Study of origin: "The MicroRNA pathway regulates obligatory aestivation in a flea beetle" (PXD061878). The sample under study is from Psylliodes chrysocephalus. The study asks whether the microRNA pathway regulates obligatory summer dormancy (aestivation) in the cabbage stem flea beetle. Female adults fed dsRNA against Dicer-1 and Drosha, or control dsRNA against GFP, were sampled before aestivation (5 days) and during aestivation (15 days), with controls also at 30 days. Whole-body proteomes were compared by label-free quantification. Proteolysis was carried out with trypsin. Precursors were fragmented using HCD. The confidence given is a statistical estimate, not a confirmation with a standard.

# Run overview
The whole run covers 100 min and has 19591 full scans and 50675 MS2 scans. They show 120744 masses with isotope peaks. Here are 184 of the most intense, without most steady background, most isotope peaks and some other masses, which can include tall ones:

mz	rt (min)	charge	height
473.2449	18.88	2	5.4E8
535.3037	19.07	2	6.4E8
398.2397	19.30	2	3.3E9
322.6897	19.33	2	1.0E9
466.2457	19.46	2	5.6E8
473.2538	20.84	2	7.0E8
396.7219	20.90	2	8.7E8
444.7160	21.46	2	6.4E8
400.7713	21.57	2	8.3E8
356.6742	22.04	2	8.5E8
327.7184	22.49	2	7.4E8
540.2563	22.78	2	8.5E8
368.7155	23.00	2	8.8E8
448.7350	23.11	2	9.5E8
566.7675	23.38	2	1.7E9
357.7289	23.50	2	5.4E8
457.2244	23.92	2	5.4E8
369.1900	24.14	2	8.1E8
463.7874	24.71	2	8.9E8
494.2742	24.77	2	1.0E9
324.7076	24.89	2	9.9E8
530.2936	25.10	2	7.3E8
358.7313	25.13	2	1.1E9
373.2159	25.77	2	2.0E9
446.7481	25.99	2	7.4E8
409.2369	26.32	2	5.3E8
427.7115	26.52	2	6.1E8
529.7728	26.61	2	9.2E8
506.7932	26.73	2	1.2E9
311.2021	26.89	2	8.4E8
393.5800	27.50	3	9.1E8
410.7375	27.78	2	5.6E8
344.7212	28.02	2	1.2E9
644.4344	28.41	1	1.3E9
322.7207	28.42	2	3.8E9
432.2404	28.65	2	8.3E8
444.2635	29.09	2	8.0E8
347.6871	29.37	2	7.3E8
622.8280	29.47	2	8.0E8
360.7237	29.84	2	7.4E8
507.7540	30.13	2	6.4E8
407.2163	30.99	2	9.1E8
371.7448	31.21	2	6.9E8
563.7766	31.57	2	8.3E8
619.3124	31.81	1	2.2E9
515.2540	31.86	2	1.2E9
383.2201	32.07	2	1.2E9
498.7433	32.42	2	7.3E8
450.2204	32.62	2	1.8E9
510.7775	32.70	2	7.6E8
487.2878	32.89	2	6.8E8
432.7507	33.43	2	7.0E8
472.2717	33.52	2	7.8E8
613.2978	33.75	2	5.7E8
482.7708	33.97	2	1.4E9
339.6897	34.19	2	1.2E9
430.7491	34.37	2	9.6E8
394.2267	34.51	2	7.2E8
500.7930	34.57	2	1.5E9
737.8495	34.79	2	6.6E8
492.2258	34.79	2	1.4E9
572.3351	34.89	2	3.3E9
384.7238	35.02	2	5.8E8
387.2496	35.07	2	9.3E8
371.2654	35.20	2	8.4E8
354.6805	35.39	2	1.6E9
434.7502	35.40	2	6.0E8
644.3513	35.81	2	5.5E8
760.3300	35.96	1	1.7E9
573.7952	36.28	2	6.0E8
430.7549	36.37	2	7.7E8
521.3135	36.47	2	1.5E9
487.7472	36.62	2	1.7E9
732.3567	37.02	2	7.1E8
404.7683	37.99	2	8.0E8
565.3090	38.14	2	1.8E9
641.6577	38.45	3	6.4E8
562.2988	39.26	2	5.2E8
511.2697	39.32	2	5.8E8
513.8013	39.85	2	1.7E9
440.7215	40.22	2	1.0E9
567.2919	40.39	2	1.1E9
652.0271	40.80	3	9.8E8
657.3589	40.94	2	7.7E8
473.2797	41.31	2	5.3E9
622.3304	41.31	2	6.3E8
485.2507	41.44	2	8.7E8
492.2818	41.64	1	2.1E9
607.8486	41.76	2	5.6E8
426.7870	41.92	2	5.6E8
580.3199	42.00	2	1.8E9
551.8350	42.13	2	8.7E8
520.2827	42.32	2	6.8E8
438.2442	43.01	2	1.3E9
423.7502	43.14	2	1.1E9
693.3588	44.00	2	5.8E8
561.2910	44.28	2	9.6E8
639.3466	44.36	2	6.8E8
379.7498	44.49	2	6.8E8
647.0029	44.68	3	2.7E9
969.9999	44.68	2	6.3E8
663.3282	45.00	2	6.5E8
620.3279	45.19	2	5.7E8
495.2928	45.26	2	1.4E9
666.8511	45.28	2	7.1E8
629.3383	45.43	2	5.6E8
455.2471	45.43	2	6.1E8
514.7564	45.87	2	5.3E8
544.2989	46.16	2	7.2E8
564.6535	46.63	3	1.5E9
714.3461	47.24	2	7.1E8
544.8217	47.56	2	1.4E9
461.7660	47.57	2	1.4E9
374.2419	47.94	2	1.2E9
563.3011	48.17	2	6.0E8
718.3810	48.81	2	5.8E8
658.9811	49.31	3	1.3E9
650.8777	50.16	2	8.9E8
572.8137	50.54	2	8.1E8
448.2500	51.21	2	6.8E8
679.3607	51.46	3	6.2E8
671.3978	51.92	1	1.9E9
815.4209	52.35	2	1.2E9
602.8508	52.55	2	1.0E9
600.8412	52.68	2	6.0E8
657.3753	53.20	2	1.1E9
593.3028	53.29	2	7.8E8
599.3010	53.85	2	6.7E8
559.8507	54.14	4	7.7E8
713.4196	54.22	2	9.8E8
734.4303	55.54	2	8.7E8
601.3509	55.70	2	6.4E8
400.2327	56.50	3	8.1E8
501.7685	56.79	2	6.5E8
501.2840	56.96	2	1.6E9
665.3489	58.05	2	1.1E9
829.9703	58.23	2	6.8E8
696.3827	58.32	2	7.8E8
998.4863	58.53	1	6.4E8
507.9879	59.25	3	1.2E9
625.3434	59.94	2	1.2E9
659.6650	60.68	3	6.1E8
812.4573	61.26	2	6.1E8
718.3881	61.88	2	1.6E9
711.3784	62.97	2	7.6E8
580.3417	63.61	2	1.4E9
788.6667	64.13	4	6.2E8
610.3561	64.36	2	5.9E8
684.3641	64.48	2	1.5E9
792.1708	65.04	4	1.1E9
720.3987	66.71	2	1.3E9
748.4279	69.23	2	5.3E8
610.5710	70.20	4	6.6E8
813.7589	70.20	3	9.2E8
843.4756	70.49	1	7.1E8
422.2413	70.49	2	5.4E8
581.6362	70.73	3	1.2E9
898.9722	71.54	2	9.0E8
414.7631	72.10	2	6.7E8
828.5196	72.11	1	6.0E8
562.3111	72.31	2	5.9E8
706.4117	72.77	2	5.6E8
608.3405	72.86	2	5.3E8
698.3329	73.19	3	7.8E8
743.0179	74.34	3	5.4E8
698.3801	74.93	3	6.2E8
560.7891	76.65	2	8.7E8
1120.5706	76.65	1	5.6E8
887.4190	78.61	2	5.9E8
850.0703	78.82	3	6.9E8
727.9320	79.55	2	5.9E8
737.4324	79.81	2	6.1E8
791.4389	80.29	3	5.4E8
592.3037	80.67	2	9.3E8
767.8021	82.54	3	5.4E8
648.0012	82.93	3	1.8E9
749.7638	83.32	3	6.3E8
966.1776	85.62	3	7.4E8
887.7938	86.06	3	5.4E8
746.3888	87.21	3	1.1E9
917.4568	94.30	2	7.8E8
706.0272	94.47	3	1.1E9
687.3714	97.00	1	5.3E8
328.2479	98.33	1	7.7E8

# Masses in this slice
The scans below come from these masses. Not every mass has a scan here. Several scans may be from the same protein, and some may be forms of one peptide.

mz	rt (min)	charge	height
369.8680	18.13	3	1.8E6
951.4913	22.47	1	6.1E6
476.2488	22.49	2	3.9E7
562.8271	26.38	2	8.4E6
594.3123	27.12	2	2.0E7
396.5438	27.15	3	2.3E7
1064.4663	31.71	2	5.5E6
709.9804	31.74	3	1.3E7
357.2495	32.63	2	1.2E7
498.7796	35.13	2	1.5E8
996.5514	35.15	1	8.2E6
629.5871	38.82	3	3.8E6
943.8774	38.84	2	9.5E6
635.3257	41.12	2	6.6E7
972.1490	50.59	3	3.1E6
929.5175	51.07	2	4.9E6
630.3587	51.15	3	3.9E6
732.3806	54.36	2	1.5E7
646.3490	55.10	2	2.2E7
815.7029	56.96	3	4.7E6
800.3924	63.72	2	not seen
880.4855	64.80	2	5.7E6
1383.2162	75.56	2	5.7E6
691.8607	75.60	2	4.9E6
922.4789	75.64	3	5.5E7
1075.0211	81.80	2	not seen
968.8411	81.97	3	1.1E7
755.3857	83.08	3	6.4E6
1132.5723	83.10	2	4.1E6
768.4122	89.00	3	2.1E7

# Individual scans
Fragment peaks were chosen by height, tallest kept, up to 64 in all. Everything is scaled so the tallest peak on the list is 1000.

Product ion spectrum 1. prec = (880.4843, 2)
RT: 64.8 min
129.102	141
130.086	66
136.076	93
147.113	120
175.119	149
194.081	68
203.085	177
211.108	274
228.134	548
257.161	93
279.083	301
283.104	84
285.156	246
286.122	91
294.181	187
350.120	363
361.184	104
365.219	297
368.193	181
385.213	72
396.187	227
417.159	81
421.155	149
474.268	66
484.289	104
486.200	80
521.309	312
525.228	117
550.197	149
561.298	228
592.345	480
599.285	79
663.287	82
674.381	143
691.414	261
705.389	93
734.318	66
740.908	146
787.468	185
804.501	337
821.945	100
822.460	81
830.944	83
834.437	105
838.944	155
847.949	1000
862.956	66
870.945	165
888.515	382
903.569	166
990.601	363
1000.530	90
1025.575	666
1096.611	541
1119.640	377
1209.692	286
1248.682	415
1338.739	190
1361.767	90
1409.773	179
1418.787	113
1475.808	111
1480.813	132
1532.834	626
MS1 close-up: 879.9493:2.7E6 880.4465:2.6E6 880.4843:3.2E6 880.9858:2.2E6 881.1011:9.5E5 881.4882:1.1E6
Proposed sequence: VQGGGLEESVLVAGVAFK - 99%
Protein: T-complex protein 1 subunit eta (PSYICH_LOCUS4413, A0A9P0CRP6)
Peak assignments: 147.113 [y1], 294.181 [y2], 365.219 [y3], 521.309 [y5], 592.345 [y6], 691.414 [y7], 804.501 [y8], 903.569 [y9], 990.601 [y10], 1119.640 [y11], 1248.682 [y12], 1361.767 [y13], 1418.787 [y14], 1475.808 [y15], 1532.834 [y16], 830.944 [y17++], 228.134 [b2], 285.156 [b3], 129.102 [y1-H2O], 130.086 [y1-NH3], 674.381 [y7-NH3], 787.468 [y8-NH3], 821.945 [y17-H2O++], 211.108 [b2-NH3], 257.161 [a3]
Likely co-fragmented peptide: M(+15.99)MAAELAHTLLSLGER [z=2] - 175.119 [y1], 279.083 [b2], 350.120 [b3], 361.184 [y3], 421.155 [b4], 474.268 [y4], 550.197 [b5], 561.298 [y5], 663.287 [b6], 734.318 [b7], 888.515 [y8], 1025.575 [y9], 1096.611 [y10], 1209.692 [y11], 1338.739 [y12], 1409.773 [y13], 1480.813 [y14]

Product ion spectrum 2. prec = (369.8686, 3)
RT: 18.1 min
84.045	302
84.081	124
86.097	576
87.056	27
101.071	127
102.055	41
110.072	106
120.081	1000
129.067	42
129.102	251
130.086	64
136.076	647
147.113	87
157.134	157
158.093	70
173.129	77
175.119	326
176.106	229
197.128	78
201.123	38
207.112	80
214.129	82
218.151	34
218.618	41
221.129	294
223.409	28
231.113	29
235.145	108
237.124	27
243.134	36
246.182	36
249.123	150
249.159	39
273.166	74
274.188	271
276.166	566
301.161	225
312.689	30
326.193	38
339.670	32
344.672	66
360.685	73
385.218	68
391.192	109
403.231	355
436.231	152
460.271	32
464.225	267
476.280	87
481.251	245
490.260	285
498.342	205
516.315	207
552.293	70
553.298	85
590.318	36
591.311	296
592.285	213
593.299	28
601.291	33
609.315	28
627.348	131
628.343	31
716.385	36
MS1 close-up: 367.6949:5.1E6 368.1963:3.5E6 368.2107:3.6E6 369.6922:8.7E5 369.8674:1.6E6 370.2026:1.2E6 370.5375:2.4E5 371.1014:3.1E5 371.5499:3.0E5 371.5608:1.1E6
Proposed sequence: RGSYQIEVR - 99%
Protein: Sarcosine dehydrogenase (PSYICH_LOCUS4877, A0A9P0GBV2)
Peak assignments: 175.119 [y1], 274.188 [y2], 403.231 [y3], 516.315 [y4], 214.129 [b2], 301.161 [b3], 464.225 [b4], 592.285 [b5], 158.093 [y1-NH3], 385.218 [y3-H2O], 627.348 [y5-NH3], 344.672 [b6-NH3++], 273.166 [a3], 436.231 [a4], 84.045 [E-H2O immonium], 86.097 [L/I immonium], 101.071 [Q immonium], 102.055 [E immonium], 136.076 [Y immonium]

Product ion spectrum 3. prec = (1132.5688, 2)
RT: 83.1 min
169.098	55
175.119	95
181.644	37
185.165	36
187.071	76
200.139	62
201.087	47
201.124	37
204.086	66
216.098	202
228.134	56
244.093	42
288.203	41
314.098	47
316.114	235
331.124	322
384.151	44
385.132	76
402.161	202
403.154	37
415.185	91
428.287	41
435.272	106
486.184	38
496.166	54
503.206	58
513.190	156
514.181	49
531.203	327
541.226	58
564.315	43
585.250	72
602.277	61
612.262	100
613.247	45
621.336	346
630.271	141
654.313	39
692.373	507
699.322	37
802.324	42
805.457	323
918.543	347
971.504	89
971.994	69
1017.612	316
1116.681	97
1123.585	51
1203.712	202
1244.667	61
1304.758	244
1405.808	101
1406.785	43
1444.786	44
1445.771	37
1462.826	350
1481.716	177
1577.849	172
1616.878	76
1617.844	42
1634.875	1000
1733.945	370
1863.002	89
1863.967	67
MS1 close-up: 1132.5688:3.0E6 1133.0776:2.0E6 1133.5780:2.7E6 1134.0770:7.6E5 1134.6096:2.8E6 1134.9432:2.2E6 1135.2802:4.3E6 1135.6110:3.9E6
Proposed sequence: SQDAEVGDGTTSVVLLAGEFLR - 99%
Protein: T-complex protein 1 subunit eta (PSYICH_LOCUS4413, A0A9P0CRP6)
Peak assignments: 175.119 [y1], 288.203 [y2], 435.272 [y3], 564.315 [y4], 621.336 [y5], 692.373 [y6], 805.457 [y7], 918.543 [y8], 1017.612 [y9], 1116.681 [y10], 1203.712 [y11], 1304.758 [y12], 1405.808 [y13], 1462.826 [y14], 1577.849 [y15], 1634.875 [y16], 1733.945 [y17], 1863.002 [y18], 216.098 [b2], 331.124 [b3], 402.161 [b4], 531.203 [b5], 630.271 [b6], 802.324 [b8], 1616.878 [y16-H2O], 1617.844 [y16-NH3], 314.098 [b3-NH3], 384.151 [b4-H2O], 385.132 [b4-NH3], 513.190 [b5-H2O], 514.181 [b5-NH3], 612.262 [b6-H2O], 613.247 [b6-NH3], 503.206 [a5], 602.277 [a6], 187.071 [int(DA)], 201.087 [int(AE)], 244.093 [int(QD)], 316.114 [int(DAE)], 415.185 [int(DAEV)]

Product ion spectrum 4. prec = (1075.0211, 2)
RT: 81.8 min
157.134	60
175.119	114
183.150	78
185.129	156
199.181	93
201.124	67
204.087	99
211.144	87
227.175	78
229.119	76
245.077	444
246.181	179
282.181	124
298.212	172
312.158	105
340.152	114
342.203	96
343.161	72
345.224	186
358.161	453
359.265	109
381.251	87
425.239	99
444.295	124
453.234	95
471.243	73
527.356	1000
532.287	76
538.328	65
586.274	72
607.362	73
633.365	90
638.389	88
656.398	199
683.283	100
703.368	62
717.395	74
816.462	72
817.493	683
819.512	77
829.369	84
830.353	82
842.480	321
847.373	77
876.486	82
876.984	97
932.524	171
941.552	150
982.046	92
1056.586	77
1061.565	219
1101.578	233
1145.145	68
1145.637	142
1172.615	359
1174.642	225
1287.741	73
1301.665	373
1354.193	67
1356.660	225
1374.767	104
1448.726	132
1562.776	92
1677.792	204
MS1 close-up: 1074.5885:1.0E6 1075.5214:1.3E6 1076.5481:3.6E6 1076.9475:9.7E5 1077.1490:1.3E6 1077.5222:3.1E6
Proposed sequence: EDIIDNFEAC(+57.02)VWEPAIVK at M+1 - 99%
Protein: T-complex protein 1 subunit eta (PSYICH_LOCUS4413, A0A9P0CRP6)
Peak assignments: 246.181 [y2], 359.265 [y3], 527.356 [y5], 656.398 [y6], 842.480 [y7], 941.552 [y8], 1101.578 [y9], 1172.615 [y10], 1301.665 [y11], 1448.726 [y12], 1562.776 [y13], 1677.792 [y14], 245.077 [b2], 358.161 [b3], 471.243 [b4], 586.274 [b5], 638.389 [y6-H2O], 340.152 [b3-H2O], 453.234 [b4-H2O], 683.283 [b6-NH3], 829.369 [b7-H2O], 830.353 [b7-NH3], 157.134 [int(AI-CO)], 185.129 [int(AI)], 199.181 [int(II-CO)], 201.124 [int(DI-CO)], 227.175 [int(II)], 229.119 [int(DI)], 282.181 [int(PAI)], 342.203 [int(DII)], 343.161 [int(IDN)], 381.251 [int(PAIV)]

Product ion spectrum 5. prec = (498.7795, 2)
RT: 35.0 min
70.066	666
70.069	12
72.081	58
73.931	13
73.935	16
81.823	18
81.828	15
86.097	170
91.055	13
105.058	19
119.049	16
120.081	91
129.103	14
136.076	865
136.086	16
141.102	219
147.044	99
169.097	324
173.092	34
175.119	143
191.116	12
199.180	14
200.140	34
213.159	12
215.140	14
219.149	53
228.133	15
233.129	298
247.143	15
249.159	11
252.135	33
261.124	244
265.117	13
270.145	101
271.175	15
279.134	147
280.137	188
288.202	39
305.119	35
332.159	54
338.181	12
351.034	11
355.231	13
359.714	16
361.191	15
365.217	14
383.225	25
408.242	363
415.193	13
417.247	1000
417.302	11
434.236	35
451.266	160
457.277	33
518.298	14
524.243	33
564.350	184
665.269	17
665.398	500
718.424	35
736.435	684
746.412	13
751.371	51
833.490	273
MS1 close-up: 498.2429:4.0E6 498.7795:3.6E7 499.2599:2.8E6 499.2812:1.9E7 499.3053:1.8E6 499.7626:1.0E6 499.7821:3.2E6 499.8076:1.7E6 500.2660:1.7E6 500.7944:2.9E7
Proposed sequence: YPATLYLR - 99%
Protein: Sarcosine dehydrogenase (PSYICH_LOCUS4877, A0A9P0GBV2)
Peak assignments: 175.119 [y1], 288.202 [y2], 451.266 [y3], 564.350 [y4], 665.398 [y5], 736.435 [y6], 833.490 [y7], 417.247 [y7++], 261.124 [b2], 332.159 [b3], 271.175 [y2-NH3], 434.236 [y3-NH3], 718.424 [y6-H2O], 359.714 [y6-H2O++], 408.242 [y7-H2O++], 415.193 [b4-H2O], 233.129 [a2], 141.102 [int(PA-CO)], 169.097 [int(PA)], 173.092 [int(AT)], 215.140 [int(TL)], 252.135 [int(PAT-H2O)], 270.145 [int(PAT)], 70.066 [P immonium], 86.097 [L/I immonium], 136.076 [Y immonium]

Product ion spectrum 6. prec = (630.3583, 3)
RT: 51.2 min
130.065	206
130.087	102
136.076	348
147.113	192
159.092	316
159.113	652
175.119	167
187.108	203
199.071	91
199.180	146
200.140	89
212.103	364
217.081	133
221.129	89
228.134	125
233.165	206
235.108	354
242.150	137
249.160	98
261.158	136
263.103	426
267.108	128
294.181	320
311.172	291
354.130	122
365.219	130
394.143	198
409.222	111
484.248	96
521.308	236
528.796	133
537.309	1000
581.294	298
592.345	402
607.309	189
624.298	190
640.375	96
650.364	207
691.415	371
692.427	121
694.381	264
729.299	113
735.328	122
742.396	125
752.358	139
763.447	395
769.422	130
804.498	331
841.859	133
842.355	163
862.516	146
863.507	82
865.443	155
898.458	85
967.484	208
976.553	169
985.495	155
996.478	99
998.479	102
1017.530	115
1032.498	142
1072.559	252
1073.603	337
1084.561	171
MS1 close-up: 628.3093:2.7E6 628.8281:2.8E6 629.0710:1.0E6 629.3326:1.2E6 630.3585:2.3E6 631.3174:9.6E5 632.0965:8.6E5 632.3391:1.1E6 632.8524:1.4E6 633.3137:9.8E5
Proposed sequence: KVQGGGLEESVLVAGVAFK at M+1 - 99%
Protein: T-complex protein 1 subunit eta (PSYICH_LOCUS4413, A0A9P0CRP6)
Peak assignments: 147.113 [y1], 294.181 [y2], 365.219 [y3], 521.308 [y5], 261.158 [y5++], 592.345 [y6], 691.415 [y7], 804.498 [y8], 640.375 [b7], 769.422 [b8], 898.458 [b9], 985.495 [b10], 1084.561 [b11], 130.087 [y1-NH3], 967.484 [b10-H2O], 484.248 [b10-H2O++], 228.134 [int(GGL)]

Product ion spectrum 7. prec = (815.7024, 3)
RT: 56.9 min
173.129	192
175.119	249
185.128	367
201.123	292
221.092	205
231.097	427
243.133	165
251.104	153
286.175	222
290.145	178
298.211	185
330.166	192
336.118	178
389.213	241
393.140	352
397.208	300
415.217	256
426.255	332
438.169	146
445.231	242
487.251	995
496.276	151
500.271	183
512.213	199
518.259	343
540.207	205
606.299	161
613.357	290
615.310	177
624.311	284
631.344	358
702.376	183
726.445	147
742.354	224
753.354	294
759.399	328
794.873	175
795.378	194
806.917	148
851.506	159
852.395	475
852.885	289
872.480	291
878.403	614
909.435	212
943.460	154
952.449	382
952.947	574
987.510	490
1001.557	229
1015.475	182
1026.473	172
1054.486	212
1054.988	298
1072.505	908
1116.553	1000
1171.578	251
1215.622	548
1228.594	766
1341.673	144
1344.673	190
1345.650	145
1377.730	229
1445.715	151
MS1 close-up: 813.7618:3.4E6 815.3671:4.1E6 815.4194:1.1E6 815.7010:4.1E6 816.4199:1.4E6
Proposed sequence: GDYGFSLDC(+57.02)SIGVGYVEHPQDK at M+2 - 99%
Protein: Sarcosine dehydrogenase (PSYICH_LOCUS4877, A0A9P0GBV2)
Peak assignments: 487.251 [y4], 624.311 [y5], 753.354 [y6], 1015.475 [y8], 1072.505 [y9], 1171.578 [y10], 1228.594 [y11], 1341.673 [y12], 794.873 [y14++], 852.395 [y15++], 952.449 [y17++], 1054.486 [y19++], 336.118 [b3], 393.140 [b4], 540.207 [b5], 606.299 [y5-H2O], 512.213 [a5], 795.378 [y14++ isotope], 952.947 [y17++ isotope], 1054.988 [y19++ isotope]

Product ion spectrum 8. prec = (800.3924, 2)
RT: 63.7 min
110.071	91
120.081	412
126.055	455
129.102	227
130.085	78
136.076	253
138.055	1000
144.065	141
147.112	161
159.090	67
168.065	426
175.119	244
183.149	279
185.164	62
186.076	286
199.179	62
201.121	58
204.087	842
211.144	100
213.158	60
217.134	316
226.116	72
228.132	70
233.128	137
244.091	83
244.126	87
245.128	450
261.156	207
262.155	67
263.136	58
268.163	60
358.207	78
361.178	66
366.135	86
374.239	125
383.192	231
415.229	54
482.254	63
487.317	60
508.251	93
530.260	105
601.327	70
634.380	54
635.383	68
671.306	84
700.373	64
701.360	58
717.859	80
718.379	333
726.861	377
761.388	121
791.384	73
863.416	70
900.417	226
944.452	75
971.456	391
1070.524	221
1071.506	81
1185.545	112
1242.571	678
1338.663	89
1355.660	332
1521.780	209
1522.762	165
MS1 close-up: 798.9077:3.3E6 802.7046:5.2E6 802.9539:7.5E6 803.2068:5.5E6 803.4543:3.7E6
Proposed sequence: FPIGDVATQYFADR - 99%
Protein: a variant or close relative of T-complex protein 1 subunit eta (PSYICH_LOCUS4413, A0A9P0CRP6)
Peak assignments: 175.119 [y1], 361.178 [y3], 508.251 [y4], 671.306 [y5], 900.417 [y7], 971.456 [y8], 1070.524 [y9], 1185.545 [y10], 1242.571 [y11], 1355.660 [y12], 726.861 [y13++], 245.128 [b2], 358.207 [b3], 415.229 [b4], 530.260 [b5], 700.373 [b7], 717.859 [y13-H2O++], 217.134 [a2], 791.384 [p-H2O++], 268.163 [int(PIG)], 383.192 [int(PIGD)], 120.081 [F immonium], 136.076 [Y immonium]

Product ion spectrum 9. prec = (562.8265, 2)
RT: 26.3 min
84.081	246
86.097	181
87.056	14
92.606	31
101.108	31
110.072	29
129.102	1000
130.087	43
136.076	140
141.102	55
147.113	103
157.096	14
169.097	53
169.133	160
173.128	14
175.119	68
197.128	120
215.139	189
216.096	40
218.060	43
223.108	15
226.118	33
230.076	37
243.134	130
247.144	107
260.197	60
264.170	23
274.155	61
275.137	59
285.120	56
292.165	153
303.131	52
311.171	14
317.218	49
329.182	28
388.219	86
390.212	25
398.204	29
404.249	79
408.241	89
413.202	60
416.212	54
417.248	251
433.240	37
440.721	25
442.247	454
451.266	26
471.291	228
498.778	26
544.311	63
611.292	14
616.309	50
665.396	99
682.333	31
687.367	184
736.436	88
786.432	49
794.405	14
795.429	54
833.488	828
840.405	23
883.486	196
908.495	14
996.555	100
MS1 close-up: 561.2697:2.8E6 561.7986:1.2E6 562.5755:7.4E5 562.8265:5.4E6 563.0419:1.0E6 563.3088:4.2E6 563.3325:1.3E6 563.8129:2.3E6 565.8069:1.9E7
Against scan 5, this peptide measures about 128.09 Da heavier. The peaks in common include that scan's y1, y3, y5, y6, y7 and y7++.
Proposed sequence: KYPATLYLR - 99%
Protein: Sarcosine dehydrogenase (PSYICH_LOCUS4877, A0A9P0GBV2)
Peak assignments: 175.119 [y1], 451.266 [y3], 665.396 [y5], 736.436 [y6], 833.488 [y7], 417.248 [y7++], 996.555 [y8], 498.778 [y8++], 292.165 [b2], 408.241 [y7-H2O++], 274.155 [b2-H2O], 275.137 [b2-NH3], 442.247 [b4-H2O], 329.182 [b6-NH3++], 101.108 [a1], 264.170 [a2], 141.102 [int(PA-CO)], 169.097 [int(PA)], 197.128 [int(TL-H2O)], 215.139 [int(TL)], 84.081 [K-NH3 immonium], 86.097 [L/I immonium], 136.076 [Y immonium]
Likely co-fragmented peptide: IEPVTDPNLK [z=2] - 147.113 [y1], 243.134 [b2], 260.197 [y2], 471.291 [y4], 687.367 [y6], 786.432 [y7], 883.486 [y8]

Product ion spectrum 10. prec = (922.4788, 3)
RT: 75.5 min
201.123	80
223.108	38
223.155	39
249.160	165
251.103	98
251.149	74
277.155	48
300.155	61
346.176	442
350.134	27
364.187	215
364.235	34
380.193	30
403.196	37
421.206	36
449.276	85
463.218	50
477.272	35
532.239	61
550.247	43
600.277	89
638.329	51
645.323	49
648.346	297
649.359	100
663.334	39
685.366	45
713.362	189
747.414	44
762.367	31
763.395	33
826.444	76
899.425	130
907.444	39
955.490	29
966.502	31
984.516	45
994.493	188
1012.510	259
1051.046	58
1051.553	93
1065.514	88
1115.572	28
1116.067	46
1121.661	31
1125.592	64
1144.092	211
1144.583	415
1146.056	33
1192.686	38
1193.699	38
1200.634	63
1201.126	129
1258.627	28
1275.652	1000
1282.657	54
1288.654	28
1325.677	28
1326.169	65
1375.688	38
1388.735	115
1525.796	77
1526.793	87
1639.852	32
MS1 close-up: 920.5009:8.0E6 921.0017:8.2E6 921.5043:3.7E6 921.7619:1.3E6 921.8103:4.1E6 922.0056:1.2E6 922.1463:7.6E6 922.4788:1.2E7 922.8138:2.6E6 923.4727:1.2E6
Proposed sequence: ISYIGELGYEIHIPLASC(+57.02)VPVYNR at M+2 - 99%
Protein: Sarcosine dehydrogenase (PSYICH_LOCUS4877, A0A9P0GBV2)
Peak assignments: 648.346 [y5], 747.414 [y6], 907.444 [y7], 1065.514 [y9], 1275.652 [y11], 638.329 [y11++], 1388.735 [y12], 1525.796 [y13], 763.395 [y13++], 1051.046 [y18++], 1115.572 [y19++], 1325.677 [y23++], 201.123 [b2], 364.187 [b3], 477.272 [b4], 663.334 [b6], 1375.688 [b12], 1258.627 [y11-NH3], 346.176 [b3-H2O], 645.323 [b6-H2O], 449.276 [a4], 223.108 [int(SY-CO)], 223.155 [int(IH-CO)], 249.160 [int(YI-CO)], 251.103 [int(SY)], 251.149 [int(IH)], 277.155 [int(YI)], 300.155 [int(IGE)], 350.134 [int(GYE)], 364.235 [int(IHI)], 380.193 [int(EIH)], 421.206 [int(SYIG)], 463.218 [int(YIGE)], 1051.553 [y18++ isotope], 1116.067 [y19++ isotope], 1326.169 [y23++ isotope], 1526.793 [y13 isotope]

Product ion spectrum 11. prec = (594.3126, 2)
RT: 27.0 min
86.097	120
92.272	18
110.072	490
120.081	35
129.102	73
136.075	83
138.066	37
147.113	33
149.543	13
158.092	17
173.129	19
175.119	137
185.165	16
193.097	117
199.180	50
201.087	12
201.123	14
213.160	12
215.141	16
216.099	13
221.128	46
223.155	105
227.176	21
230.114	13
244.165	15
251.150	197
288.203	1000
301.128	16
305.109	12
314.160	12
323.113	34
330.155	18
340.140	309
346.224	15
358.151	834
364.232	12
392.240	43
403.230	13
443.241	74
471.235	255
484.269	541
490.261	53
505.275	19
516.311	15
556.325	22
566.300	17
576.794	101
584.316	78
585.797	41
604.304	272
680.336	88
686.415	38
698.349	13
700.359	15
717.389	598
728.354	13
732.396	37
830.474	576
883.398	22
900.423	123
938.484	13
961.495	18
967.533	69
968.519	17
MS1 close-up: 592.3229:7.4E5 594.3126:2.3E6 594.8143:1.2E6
Proposed sequence: GYHLLNSDLR - 99%
Protein: Sarcosine dehydrogenase (PSYICH_LOCUS4877, A0A9P0GBV2)
Peak assignments: 175.119 [y1], 288.203 [y2], 403.230 [y3], 490.261 [y4], 604.304 [y5], 717.389 [y6], 830.474 [y7], 967.533 [y8], 484.269 [y8++], 358.151 [b3], 471.235 [b4], 584.316 [b5], 900.423 [b8], 158.092 [y1-NH3], 700.359 [y6-NH3], 340.140 [b3-H2O], 883.398 [b8-NH3], 193.097 [a2], 330.155 [a3], 443.241 [a4], 556.325 [a5], 585.797 [p-NH3++], 199.180 [int(LL-CO)], 223.155 [int(HL-CO)], 227.176 [int(LL)], 251.150 [int(HL)], 301.128 [int(YH)], 364.232 [int(HLL)], 86.097 [L/I immonium], 110.072 [H immonium], 136.075 [Y immonium]

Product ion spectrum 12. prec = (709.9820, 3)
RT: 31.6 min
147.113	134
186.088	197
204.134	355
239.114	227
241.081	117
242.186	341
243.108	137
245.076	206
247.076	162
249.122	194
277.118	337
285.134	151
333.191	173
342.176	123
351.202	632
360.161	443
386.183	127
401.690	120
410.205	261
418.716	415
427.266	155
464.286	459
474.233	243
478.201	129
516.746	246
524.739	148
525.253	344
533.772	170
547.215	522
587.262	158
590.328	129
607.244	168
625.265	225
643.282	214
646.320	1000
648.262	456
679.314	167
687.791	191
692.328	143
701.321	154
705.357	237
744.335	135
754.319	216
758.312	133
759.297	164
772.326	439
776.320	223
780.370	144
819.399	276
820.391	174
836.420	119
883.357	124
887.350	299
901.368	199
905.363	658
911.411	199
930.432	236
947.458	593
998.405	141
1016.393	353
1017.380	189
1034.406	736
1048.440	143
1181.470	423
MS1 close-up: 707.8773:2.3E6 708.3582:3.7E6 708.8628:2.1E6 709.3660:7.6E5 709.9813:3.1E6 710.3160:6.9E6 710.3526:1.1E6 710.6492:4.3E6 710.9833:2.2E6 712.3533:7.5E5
Proposed sequence: LKGQYDNQFEEQTHFED - 99%
Protein: Sarcosine dehydrogenase (PSYICH_LOCUS4877, A0A9P0GBV2)
Peak assignments: 547.215 [y4], 648.262 [y5], 776.320 [y6], 905.363 [y7], 1034.406 [y8], 1181.470 [y9], 242.186 [b2], 427.266 [b4], 590.328 [b5], 705.357 [b6], 819.399 [b7], 410.205 [b7++], 947.458 [b8], 474.233 [b8++], 245.076 [y2-H2O], 758.312 [y6-H2O], 759.297 [y6-NH3], 887.350 [y7-H2O], 1016.393 [y8-H2O], 1017.380 [y8-NH3], 401.690 [b7-NH3++], 930.432 [b8-NH3], 186.088 [int(GQ)], 239.114 [int(TH)], 243.108 [int(NQ)], 249.122 [int(FE-CO)], 277.118 [int(FE)], 285.134 [int(HF)], 386.183 [int(THF)]

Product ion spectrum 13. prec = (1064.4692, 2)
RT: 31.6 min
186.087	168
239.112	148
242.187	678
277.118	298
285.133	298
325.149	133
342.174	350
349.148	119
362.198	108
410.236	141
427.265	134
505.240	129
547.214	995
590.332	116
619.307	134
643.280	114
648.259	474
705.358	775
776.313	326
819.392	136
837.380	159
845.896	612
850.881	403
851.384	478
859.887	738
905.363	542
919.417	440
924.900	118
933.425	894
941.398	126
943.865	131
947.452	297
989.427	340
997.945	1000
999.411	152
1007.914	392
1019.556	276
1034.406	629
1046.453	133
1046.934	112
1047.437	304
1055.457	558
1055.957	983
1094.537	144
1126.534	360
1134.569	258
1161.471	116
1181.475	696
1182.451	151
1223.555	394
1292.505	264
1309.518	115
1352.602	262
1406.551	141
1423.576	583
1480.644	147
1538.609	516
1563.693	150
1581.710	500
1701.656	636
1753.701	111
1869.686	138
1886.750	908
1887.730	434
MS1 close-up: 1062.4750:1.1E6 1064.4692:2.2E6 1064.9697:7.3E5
Same neutral mass as scan 12, in a different charge state and at about the same time. The peaks in common include that scan's b7, b8, y4, y5, y6, y7, y8 and y9.
Proposed sequence: LKGQYDNQFEEQTHFED - 99%
Protein: Sarcosine dehydrogenase (PSYICH_LOCUS4877, A0A9P0GBV2)
Peak assignments: 547.214 [y4], 648.259 [y5], 776.313 [y6], 905.363 [y7], 1034.406 [y8], 1181.475 [y9], 1309.518 [y10], 1423.576 [y11], 1538.609 [y12], 1701.656 [y13], 1886.750 [y15], 943.865 [y15++], 1007.914 [y16++], 242.187 [b2], 427.265 [b4], 590.332 [b5], 705.358 [b6], 819.392 [b7], 947.452 [b8], 1094.537 [b9], 1223.555 [b10], 1352.602 [b11], 1480.644 [b12], 1581.710 [b13], 859.887 [b14++], 933.425 [b15++], 997.945 [b16++], 1292.505 [y10-NH3], 1406.551 [y11-NH3], 1869.686 [y15-NH3], 999.411 [y16-NH3++], 410.236 [b4-NH3], 1563.693 [b13-H2O], 850.881 [b14-H2O++], 851.384 [b14-NH3++], 924.900 [b15-NH3++], 989.427 [b16-NH3++], 1055.457 [p-H2O++], 1055.957 [p-NH3++], 186.087 [int(GQ)], 239.112 [int(TH)], 277.118 [int(FE)], 285.133 [int(HF)], 349.148 [int(GQY)]

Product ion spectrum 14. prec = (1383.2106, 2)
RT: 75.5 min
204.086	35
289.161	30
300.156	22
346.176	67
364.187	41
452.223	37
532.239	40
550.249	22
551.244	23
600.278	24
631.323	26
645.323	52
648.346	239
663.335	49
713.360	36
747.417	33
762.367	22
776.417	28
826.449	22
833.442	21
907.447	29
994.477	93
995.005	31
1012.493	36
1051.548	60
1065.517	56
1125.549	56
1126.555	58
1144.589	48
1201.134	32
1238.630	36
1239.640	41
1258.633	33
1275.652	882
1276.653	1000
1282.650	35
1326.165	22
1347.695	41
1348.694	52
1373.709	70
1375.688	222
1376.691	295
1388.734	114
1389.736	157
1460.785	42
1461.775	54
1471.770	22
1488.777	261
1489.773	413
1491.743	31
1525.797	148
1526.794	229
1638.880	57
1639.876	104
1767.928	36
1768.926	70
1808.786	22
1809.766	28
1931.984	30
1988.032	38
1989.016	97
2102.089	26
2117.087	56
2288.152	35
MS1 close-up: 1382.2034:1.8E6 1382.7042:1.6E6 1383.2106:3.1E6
Proposed sequence: ISYIGELGYEIHIPLASC(+57.02)VPVYNR at M+2 - 99%
Protein: Sarcosine dehydrogenase (PSYICH_LOCUS4877, A0A9P0GBV2)
Peak assignments: 289.161 [y2], 452.223 [y3], 648.346 [y5], 747.417 [y6], 907.447 [y7], 994.477 [y8], 1065.517 [y9], 1275.652 [y11], 1388.734 [y12], 1525.797 [y13], 1638.880 [y14], 1767.928 [y15], 364.187 [b3], 663.335 [b6], 776.417 [b7], 833.442 [b8], 1125.549 [b10], 1238.630 [b11], 1375.688 [b12], 1488.777 [b13], 631.323 [y5-NH3], 1258.633 [y11-NH3], 346.176 [b3-H2O], 645.323 [b6-H2O], 1347.695 [a12], 1460.785 [a13], 1373.709 [p-NH3++], 300.156 [int(IGE)], 1126.555 [b10 isotope], 1239.640 [b11 isotope], 1276.653 [y11 isotope], 1348.694 [a12 isotope], 1376.691 [b12 isotope], 1389.736 [y12 isotope], 1489.773 [b13 isotope], 1526.794 [y13 isotope], 1639.876 [y14 isotope], 1768.926 [y15 isotope]

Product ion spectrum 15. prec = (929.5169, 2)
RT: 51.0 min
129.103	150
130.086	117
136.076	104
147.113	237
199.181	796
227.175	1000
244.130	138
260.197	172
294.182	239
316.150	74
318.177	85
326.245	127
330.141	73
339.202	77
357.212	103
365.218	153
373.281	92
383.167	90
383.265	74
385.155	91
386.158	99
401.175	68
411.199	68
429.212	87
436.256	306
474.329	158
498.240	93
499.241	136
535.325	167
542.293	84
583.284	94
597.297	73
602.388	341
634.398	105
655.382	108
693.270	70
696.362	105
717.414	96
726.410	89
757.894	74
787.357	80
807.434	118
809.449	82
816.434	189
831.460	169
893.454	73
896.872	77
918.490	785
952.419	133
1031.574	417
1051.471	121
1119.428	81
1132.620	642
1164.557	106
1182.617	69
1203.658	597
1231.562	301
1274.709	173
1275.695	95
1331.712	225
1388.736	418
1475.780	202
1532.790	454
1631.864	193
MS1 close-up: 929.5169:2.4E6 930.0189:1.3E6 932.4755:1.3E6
Proposed sequence: LIVGSGGAATISNDGATILK - 99%
Protein: T-complex protein 1 subunit eta (PSYICH_LOCUS4413, A0A9P0CRP6)
Peak assignments: 147.113 [y1], 260.197 [y2], 373.281 [y3], 474.329 [y4], 602.388 [y6], 717.414 [y7], 831.460 [y8], 918.490 [y9], 1031.574 [y10], 1132.620 [y11], 1203.658 [y12], 1331.712 [y14], 1388.736 [y15], 1475.780 [y16], 1532.790 [y17], 1631.864 [y18], 816.434 [y18++], 227.175 [b2], 326.245 [b3], 383.265 [b4], 655.382 [b8], 726.410 [b9], 129.103 [y1-H2O], 130.086 [y1-NH3], 757.894 [y17-H2O++], 807.434 [y18-H2O++], 809.449 [b10-H2O], 199.181 [a2], 244.130 [int(VGS)], 357.212 [int(IVGS)]

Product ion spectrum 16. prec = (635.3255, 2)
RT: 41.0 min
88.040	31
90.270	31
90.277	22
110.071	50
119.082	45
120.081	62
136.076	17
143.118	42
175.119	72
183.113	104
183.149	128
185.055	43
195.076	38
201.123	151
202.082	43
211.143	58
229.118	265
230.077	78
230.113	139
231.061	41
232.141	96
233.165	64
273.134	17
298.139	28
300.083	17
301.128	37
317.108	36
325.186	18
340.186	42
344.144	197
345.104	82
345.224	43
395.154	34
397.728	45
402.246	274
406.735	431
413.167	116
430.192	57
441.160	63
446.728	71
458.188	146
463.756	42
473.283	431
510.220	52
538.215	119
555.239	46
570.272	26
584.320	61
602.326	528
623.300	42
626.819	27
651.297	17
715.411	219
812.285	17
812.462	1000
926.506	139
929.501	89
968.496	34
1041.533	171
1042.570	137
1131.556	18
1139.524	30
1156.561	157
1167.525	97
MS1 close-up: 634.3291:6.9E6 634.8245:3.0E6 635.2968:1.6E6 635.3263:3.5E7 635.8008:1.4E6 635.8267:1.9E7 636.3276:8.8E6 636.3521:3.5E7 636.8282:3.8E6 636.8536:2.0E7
Proposed sequence: IDDNPIEAGLGR - 99%
Protein: Sarcosine dehydrogenase (PSYICH_LOCUS4877, A0A9P0GBV2)
Peak assignments: 175.119 [y1], 232.141 [y2], 345.224 [y3], 402.246 [y4], 473.283 [y5], 602.326 [y6], 715.411 [y7], 812.462 [y8], 406.735 [y8++], 926.506 [y9], 463.756 [y9++], 1041.533 [y10], 1156.561 [y11], 229.118 [b2], 344.144 [b3], 458.188 [b4], 555.239 [b5], 584.320 [y6-H2O], 397.728 [y8-H2O++], 1139.524 [y11-NH3], 570.272 [y11-NH3++], 441.160 [b4-NH3], 538.215 [b5-NH3], 651.297 [b6-NH3], 201.123 [a2], 430.192 [a4], 183.149 [int(PI-CO)], 202.082 [int(DN-CO)], 211.143 [int(PI)], 230.077 [int(DN)], 231.061 [int(DD)], 325.186 [int(NPI)], 340.186 [int(PIE)], 345.104 [int(DDN)], 88.040 [D immonium]

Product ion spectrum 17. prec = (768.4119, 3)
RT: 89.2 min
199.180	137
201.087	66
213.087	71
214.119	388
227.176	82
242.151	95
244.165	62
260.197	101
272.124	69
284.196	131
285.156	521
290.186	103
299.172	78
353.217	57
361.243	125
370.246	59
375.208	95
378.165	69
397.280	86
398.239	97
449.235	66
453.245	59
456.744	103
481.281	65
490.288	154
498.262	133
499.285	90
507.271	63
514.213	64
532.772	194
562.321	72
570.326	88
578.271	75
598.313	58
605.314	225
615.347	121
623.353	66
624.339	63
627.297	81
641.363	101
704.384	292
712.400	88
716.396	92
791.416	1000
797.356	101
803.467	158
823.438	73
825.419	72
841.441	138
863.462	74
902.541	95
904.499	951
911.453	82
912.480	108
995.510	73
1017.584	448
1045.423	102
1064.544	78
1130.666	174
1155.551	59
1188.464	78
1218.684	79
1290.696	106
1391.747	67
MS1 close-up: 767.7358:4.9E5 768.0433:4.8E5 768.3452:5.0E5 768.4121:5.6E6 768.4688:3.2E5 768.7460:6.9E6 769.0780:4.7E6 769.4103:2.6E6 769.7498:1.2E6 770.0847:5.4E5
Proposed sequence: VNALTAAAEATC(+57.02)LILSVDETIK - 99%
Protein: T-complex protein 1 subunit eta (PSYICH_LOCUS4413, A0A9P0CRP6)
Peak assignments: 260.197 [y2], 361.243 [y3], 490.288 [y4], 605.314 [y5], 704.384 [y6], 791.416 [y7], 904.499 [y8], 1017.584 [y9], 1130.666 [y10], 1290.696 [y11], 1391.747 [y12], 214.119 [b2], 285.156 [b3], 398.239 [b4], 499.285 [b5], 570.326 [b6], 641.363 [b7], 712.400 [b8], 841.441 [b9], 912.480 [b10], 481.281 [b5-H2O], 623.353 [b7-H2O], 624.339 [b7-NH3], 823.438 [b9-H2O], 995.510 [b11-H2O], 1155.551 [b12-H2O], 370.246 [a4], 199.180 [int(LI-CO)], 201.087 [int(AE)], 227.176 [int(LI)], 272.124 [int(AAE)], 299.172 [int(NAL)]

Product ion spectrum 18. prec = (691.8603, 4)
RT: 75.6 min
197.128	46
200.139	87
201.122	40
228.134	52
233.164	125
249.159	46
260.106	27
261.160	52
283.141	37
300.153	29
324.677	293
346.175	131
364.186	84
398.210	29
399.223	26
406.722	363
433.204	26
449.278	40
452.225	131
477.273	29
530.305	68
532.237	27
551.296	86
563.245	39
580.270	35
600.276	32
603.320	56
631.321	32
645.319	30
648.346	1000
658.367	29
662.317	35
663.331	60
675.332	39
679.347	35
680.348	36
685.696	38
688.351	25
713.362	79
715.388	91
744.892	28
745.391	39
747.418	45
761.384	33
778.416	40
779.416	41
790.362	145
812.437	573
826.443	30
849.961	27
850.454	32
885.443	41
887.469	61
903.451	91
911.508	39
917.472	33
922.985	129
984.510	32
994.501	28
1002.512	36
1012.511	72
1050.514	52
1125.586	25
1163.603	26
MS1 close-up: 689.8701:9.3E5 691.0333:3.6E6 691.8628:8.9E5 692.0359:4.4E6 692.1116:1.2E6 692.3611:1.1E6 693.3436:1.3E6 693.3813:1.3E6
Proposed sequence: ISYIGELGYEIHIPLASC(+57.02)VPVYNR at M+1 - 99%
Protein: Sarcosine dehydrogenase (PSYICH_LOCUS4877, A0A9P0GBV2)
Peak assignments: 452.225 [y3], 551.296 [y4], 648.346 [y5], 324.677 [y5++], 747.418 [y6], 994.501 [y17++], 201.122 [b2], 364.186 [b3], 477.273 [b4], 663.331 [b6], 688.351 [b12++], 744.892 [b13++], 849.961 [b15++], 631.321 [y5-NH3], 346.175 [b3-H2O], 645.319 [b6-H2O], 679.347 [b12-H2O++], 449.278 [a4], 197.128 [int(VP)], 260.106 [int(C(+57.02)V)], 300.153 [int(IGE)], 745.391 [b13++ isotope]

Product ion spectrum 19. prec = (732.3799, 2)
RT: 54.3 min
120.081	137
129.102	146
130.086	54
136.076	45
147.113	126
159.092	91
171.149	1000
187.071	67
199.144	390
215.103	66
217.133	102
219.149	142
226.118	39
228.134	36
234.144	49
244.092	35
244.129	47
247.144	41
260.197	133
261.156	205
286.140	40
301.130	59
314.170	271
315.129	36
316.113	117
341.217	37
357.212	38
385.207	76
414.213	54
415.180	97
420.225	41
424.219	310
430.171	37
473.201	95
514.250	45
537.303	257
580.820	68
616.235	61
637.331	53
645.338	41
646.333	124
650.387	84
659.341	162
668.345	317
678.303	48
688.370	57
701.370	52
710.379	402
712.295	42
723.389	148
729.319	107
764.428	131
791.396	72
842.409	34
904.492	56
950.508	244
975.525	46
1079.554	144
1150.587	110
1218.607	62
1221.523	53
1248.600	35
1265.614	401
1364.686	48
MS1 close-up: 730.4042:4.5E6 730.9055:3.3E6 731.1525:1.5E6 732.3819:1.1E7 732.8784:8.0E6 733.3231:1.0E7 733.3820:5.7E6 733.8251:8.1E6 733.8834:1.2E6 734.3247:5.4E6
Proposed sequence: VVDAEWNILYNK - 99%
Protein: T-complex protein 1 subunit eta (PSYICH_LOCUS4413, A0A9P0CRP6)
Peak assignments: 147.113 [y1], 261.156 [y2], 424.219 [y3], 537.303 [y4], 650.387 [y5], 764.428 [y6], 950.508 [y7], 1079.554 [y8], 1150.587 [y9], 1265.614 [y10], 1364.686 [y11], 199.144 [b2], 314.170 [b3], 385.207 [b4], 514.250 [b5], 129.102 [y1-H2O], 130.086 [y1-NH3], 244.129 [y2-NH3], 1248.600 [y10-NH3], 171.149 [a2], 357.212 [a4], 187.071 [int(DA)], 215.103 [int(VD)], 228.134 [int(NI)], 286.140 [int(VDA)], 301.130 [int(WN)], 316.113 [int(DAE)], 341.217 [int(NIL)], 414.213 [int(WNI)], 415.180 [int(VDAE)], 430.171 [int(EWN)], 136.076 [Y immonium], 159.092 [W immonium]

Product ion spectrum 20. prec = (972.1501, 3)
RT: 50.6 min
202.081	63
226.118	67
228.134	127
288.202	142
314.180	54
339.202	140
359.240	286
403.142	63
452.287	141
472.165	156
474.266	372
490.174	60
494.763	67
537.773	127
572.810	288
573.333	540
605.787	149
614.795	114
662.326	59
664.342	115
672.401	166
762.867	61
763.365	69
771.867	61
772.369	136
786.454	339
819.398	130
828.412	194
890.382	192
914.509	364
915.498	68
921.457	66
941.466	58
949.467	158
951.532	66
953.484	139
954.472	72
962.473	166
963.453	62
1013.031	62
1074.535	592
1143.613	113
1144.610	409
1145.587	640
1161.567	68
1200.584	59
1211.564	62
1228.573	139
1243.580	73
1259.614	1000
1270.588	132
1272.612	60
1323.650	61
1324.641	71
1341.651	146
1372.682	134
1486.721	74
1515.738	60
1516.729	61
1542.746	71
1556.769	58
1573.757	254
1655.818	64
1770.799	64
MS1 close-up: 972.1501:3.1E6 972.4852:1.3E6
Proposed sequence: EGTDSSQGKPQLISNINAC(+57.02)QNVVDAIR - 99%
Protein: T-complex protein 1 subunit eta (PSYICH_LOCUS4413, A0A9P0CRP6)
Peak assignments: 288.202 [y2], 359.240 [y3], 474.266 [y4], 573.333 [y5], 672.401 [y6], 786.454 [y7], 914.509 [y8], 1074.535 [y9], 537.773 [y9++], 1145.587 [y10], 1259.614 [y11], 1372.682 [y12], 1486.721 [y13], 1573.757 [y14], 1013.031 [y18++], 403.142 [b4], 490.174 [b5], 890.382 [b9], 1228.573 [b12], 614.795 [b12++], 1341.651 [b13], 1542.746 [b15], 771.867 [b15++], 1655.818 [b16], 828.412 [b16++], 1556.769 [y14-NH3], 472.165 [b5-H2O], 1211.564 [b12-NH3], 605.787 [b12-H2O++], 1323.650 [b13-H2O], 1324.641 [b13-NH3], 662.326 [b13-H2O++], 762.867 [b15-H2O++], 763.365 [b15-NH3++], 819.398 [b16-H2O++], 1200.584 [a12], 202.081 [int(SN)], 226.118 [int(PQ)], 228.134 [int(NI)], 314.180 [int(QGK)], 339.202 [int(PQL)], 452.287 [int(PQLI)]

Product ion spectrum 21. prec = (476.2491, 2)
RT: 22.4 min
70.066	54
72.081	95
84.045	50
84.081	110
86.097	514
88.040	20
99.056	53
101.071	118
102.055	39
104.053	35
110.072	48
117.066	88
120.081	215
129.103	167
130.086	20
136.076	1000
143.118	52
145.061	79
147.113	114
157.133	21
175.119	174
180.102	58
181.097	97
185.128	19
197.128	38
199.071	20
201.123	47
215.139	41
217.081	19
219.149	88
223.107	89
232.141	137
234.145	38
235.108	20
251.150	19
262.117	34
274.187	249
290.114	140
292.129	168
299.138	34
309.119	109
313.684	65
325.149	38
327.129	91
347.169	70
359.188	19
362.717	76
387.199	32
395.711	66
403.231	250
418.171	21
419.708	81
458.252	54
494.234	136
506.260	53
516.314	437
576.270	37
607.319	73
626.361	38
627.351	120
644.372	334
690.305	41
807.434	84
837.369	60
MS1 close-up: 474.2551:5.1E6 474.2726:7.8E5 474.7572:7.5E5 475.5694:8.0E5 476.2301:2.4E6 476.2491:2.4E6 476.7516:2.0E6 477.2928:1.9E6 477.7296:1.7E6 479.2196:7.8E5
Relative to scan 2, this peptide measures about 156.10 Da lighter. Recurring here: scan 2's y1, y2, y3 and y4. Shifted by that mass: scan 2's b3 to 145.061 (b2 here).
Proposed sequence: GSYQIEVR - 99%
Protein: Sarcosine dehydrogenase (PSYICH_LOCUS4877, A0A9P0GBV2)
Peak assignments: 175.119 [y1], 274.187 [y2], 403.231 [y3], 516.314 [y4], 644.372 [y5], 807.434 [y6], 145.061 [b2], 626.361 [y5-H2O], 627.351 [y5-NH3], 313.684 [y5-H2O++], 395.711 [y6-NH3++], 290.114 [b3-H2O], 418.171 [b4-H2O], 117.066 [a2], 292.129 [int(YQ)], 72.081 [V immonium], 84.045 [E-H2O immonium], 86.097 [L/I immonium], 101.071 [Q immonium], 102.055 [E immonium], 136.076 [Y immonium]

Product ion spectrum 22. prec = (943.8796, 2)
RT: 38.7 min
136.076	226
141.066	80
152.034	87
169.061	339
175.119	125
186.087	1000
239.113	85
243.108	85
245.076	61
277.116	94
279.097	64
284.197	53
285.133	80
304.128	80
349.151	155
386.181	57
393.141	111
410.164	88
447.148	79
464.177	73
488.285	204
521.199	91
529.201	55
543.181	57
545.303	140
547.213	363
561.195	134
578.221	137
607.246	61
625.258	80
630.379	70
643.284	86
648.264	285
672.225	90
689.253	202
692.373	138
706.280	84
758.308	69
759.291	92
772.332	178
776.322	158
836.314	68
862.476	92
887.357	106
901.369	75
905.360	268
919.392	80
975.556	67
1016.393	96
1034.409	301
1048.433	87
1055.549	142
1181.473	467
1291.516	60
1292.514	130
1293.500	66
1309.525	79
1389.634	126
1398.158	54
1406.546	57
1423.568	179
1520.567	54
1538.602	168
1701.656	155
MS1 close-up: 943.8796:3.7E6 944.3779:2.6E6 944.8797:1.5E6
Compared with scan 13, the neutral mass is about 241.18 Da lighter. Shared peaks include scan 13's y6, y7, y8, y9, y10, y11, y12 and y13. Shifted by that mass: scan 13's b4 to 186.087 (b2 here), b5 to 349.151 (b3 here), b6 to 464.177 (b4 here), b7 to 578.221 (b5 here), b8 to 706.280 (b6 here).
Proposed sequence: GQYDNQFEEQTHFED - 99%
Protein: Sarcosine dehydrogenase (PSYICH_LOCUS4877, A0A9P0GBV2)
Peak assignments: 547.213 [y4], 648.264 [y5], 776.322 [y6], 905.360 [y7], 1034.409 [y8], 1181.473 [y9], 1309.525 [y10], 1423.568 [y11], 1538.602 [y12], 1701.656 [y13], 186.087 [b2], 349.151 [b3], 464.177 [b4], 578.221 [b5], 706.280 [b6], 245.076 [y2-H2O], 529.201 [y4-H2O], 758.308 [y6-H2O], 759.291 [y6-NH3], 887.357 [y7-H2O], 1016.393 [y8-H2O], 1291.516 [y10-H2O], 1292.514 [y10-NH3], 1406.546 [y11-NH3], 169.061 [b2-NH3], 447.148 [b4-NH3], 561.195 [b5-NH3], 689.253 [b6-NH3], 836.314 [b7-NH3], 239.113 [int(TH)], 243.108 [int(NQ)], 277.116 [int(FE)], 279.097 [int(YD)], 285.133 [int(HF)], 386.181 [int(THF)], 393.141 [int(YDN)], 521.199 [int(QYDN)], 136.076 [Y immonium]

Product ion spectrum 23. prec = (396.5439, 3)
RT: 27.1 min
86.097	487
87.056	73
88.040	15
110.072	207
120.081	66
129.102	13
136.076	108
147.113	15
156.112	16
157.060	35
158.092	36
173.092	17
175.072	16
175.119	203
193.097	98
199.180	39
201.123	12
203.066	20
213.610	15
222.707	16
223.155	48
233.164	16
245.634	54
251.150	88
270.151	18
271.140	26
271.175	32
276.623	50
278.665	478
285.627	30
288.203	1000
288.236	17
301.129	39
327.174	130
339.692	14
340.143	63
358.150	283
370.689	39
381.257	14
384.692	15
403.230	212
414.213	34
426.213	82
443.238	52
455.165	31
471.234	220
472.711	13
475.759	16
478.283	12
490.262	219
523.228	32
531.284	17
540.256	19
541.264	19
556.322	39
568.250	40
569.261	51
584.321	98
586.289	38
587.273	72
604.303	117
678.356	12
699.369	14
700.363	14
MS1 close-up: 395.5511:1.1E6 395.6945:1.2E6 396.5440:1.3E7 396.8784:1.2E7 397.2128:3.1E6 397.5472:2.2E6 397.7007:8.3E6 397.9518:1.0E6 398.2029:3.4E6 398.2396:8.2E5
Same neutral mass as scan 11, at another charge and at about the same time. Shared peaks include that scan's b3, b4, b5, y1, y2, y3, y4 and y5.
Proposed sequence: GYHLLNSDLR - 99%
Protein: Sarcosine dehydrogenase (PSYICH_LOCUS4877, A0A9P0GBV2)
Peak assignments: 175.119 [y1], 288.203 [y2], 403.230 [y3], 490.262 [y4], 245.634 [y4++], 604.303 [y5], 358.150 [b3], 471.234 [b4], 584.321 [b5], 158.092 [y1-NH3], 271.175 [y2-NH3], 586.289 [y5-H2O], 587.273 [y5-NH3], 700.363 [y6-NH3], 475.759 [y8-NH3++], 340.143 [b3-H2O], 193.097 [a2], 443.238 [a4], 556.322 [a5], 175.072 [int(SD-CO)], 203.066 [int(SD)], 223.155 [int(HL-CO)], 251.150 [int(HL)], 301.129 [int(YH)], 414.213 [int(YHL)], 86.097 [L/I immonium], 87.056 [N immonium], 88.040 [D immonium], 110.072 [H immonium], 136.076 [Y immonium]

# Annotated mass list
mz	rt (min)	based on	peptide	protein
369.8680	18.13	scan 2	RGSYQIEVR	Sarcosine dehydrogenase (A0A9P0GBV2)
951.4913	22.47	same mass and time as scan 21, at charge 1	GSYQIEVR	Sarcosine dehydrogenase (A0A9P0GBV2)
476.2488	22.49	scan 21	GSYQIEVR	Sarcosine dehydrogenase (A0A9P0GBV2)
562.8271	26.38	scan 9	KYPATLYLR	Sarcosine dehydrogenase (A0A9P0GBV2)
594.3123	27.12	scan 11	GYHLLNSDLR	Sarcosine dehydrogenase (A0A9P0GBV2)
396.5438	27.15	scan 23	GYHLLNSDLR	Sarcosine dehydrogenase (A0A9P0GBV2)
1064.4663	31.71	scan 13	LKGQYDNQFEEQTHFED	Sarcosine dehydrogenase (A0A9P0GBV2)
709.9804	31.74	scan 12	LKGQYDNQFEEQTHFED	Sarcosine dehydrogenase (A0A9P0GBV2)
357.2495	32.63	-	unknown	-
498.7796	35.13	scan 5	YPATLYLR	Sarcosine dehydrogenase (A0A9P0GBV2)
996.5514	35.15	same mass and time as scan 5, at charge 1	YPATLYLR	Sarcosine dehydrogenase (A0A9P0GBV2)
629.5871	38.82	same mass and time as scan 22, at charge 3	GQYDNQFEEQTHFED	Sarcosine dehydrogenase (A0A9P0GBV2)
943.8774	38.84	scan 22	GQYDNQFEEQTHFED	Sarcosine dehydrogenase (A0A9P0GBV2)
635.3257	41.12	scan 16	IDDNPIEAGLGR	Sarcosine dehydrogenase (A0A9P0GBV2)
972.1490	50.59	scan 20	EGTDSSQGKPQLISNINAC(+57.02)QNVVDAIR	T-complex protein 1 subunit eta (A0A9P0CRP6)
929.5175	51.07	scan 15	LIVGSGGAATISNDGATILK	T-complex protein 1 subunit eta (A0A9P0CRP6)
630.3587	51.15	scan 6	KVQGGGLEESVLVAGVAFK at M+1	T-complex protein 1 subunit eta (A0A9P0CRP6)
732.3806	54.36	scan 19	VVDAEWNILYNK	T-complex protein 1 subunit eta (A0A9P0CRP6)
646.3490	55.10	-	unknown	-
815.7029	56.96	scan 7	GDYGFSLDC(+57.02)SIGVGYVEHPQDK at M+2	Sarcosine dehydrogenase (A0A9P0GBV2)
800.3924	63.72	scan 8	FPIGDVATQYFADR	a variant or close relative of T-complex protein 1 subunit eta (A0A9P0CRP6)
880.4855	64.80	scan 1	VQGGGLEESVLVAGVAFK	T-complex protein 1 subunit eta (A0A9P0CRP6)
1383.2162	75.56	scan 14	ISYIGELGYEIHIPLASC(+57.02)VPVYNR at M+2	Sarcosine dehydrogenase (A0A9P0GBV2)
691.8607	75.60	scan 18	ISYIGELGYEIHIPLASC(+57.02)VPVYNR at M+1	Sarcosine dehydrogenase (A0A9P0GBV2)
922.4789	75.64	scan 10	ISYIGELGYEIHIPLASC(+57.02)VPVYNR at M+2	Sarcosine dehydrogenase (A0A9P0GBV2)
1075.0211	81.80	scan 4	EDIIDNFEAC(+57.02)VWEPAIVK at M+1	T-complex protein 1 subunit eta (A0A9P0CRP6)
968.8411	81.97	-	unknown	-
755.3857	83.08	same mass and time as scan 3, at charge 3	SQDAEVGDGTTSVVLLAGEFLR	T-complex protein 1 subunit eta (A0A9P0CRP6)
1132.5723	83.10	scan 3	SQDAEVGDGTTSVVLLAGEFLR	T-complex protein 1 subunit eta (A0A9P0CRP6)
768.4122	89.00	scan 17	VNALTAAAEATC(+57.02)LILSVDETIK	T-complex protein 1 subunit eta (A0A9P0CRP6)

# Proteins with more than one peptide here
- Scans 1, 3, 4, 6, 8, 15, 17, 19 and 20: 9 peptides of T-complex protein 1 subunit eta (PSYICH_LOCUS4413, A0A9P0CRP6) or of its close relatives.
- Scans 2, 5, 7, 9, 10, 11, 12, 13, 14, 16, 18, 21, 22 and 23: 10 peptides of Sarcosine dehydrogenase (PSYICH_LOCUS4877, A0A9P0GBV2). These scans cover residues 693-716, 742-763, 819-840, 849-857, 860-868 and 878-894 of its 894 residues.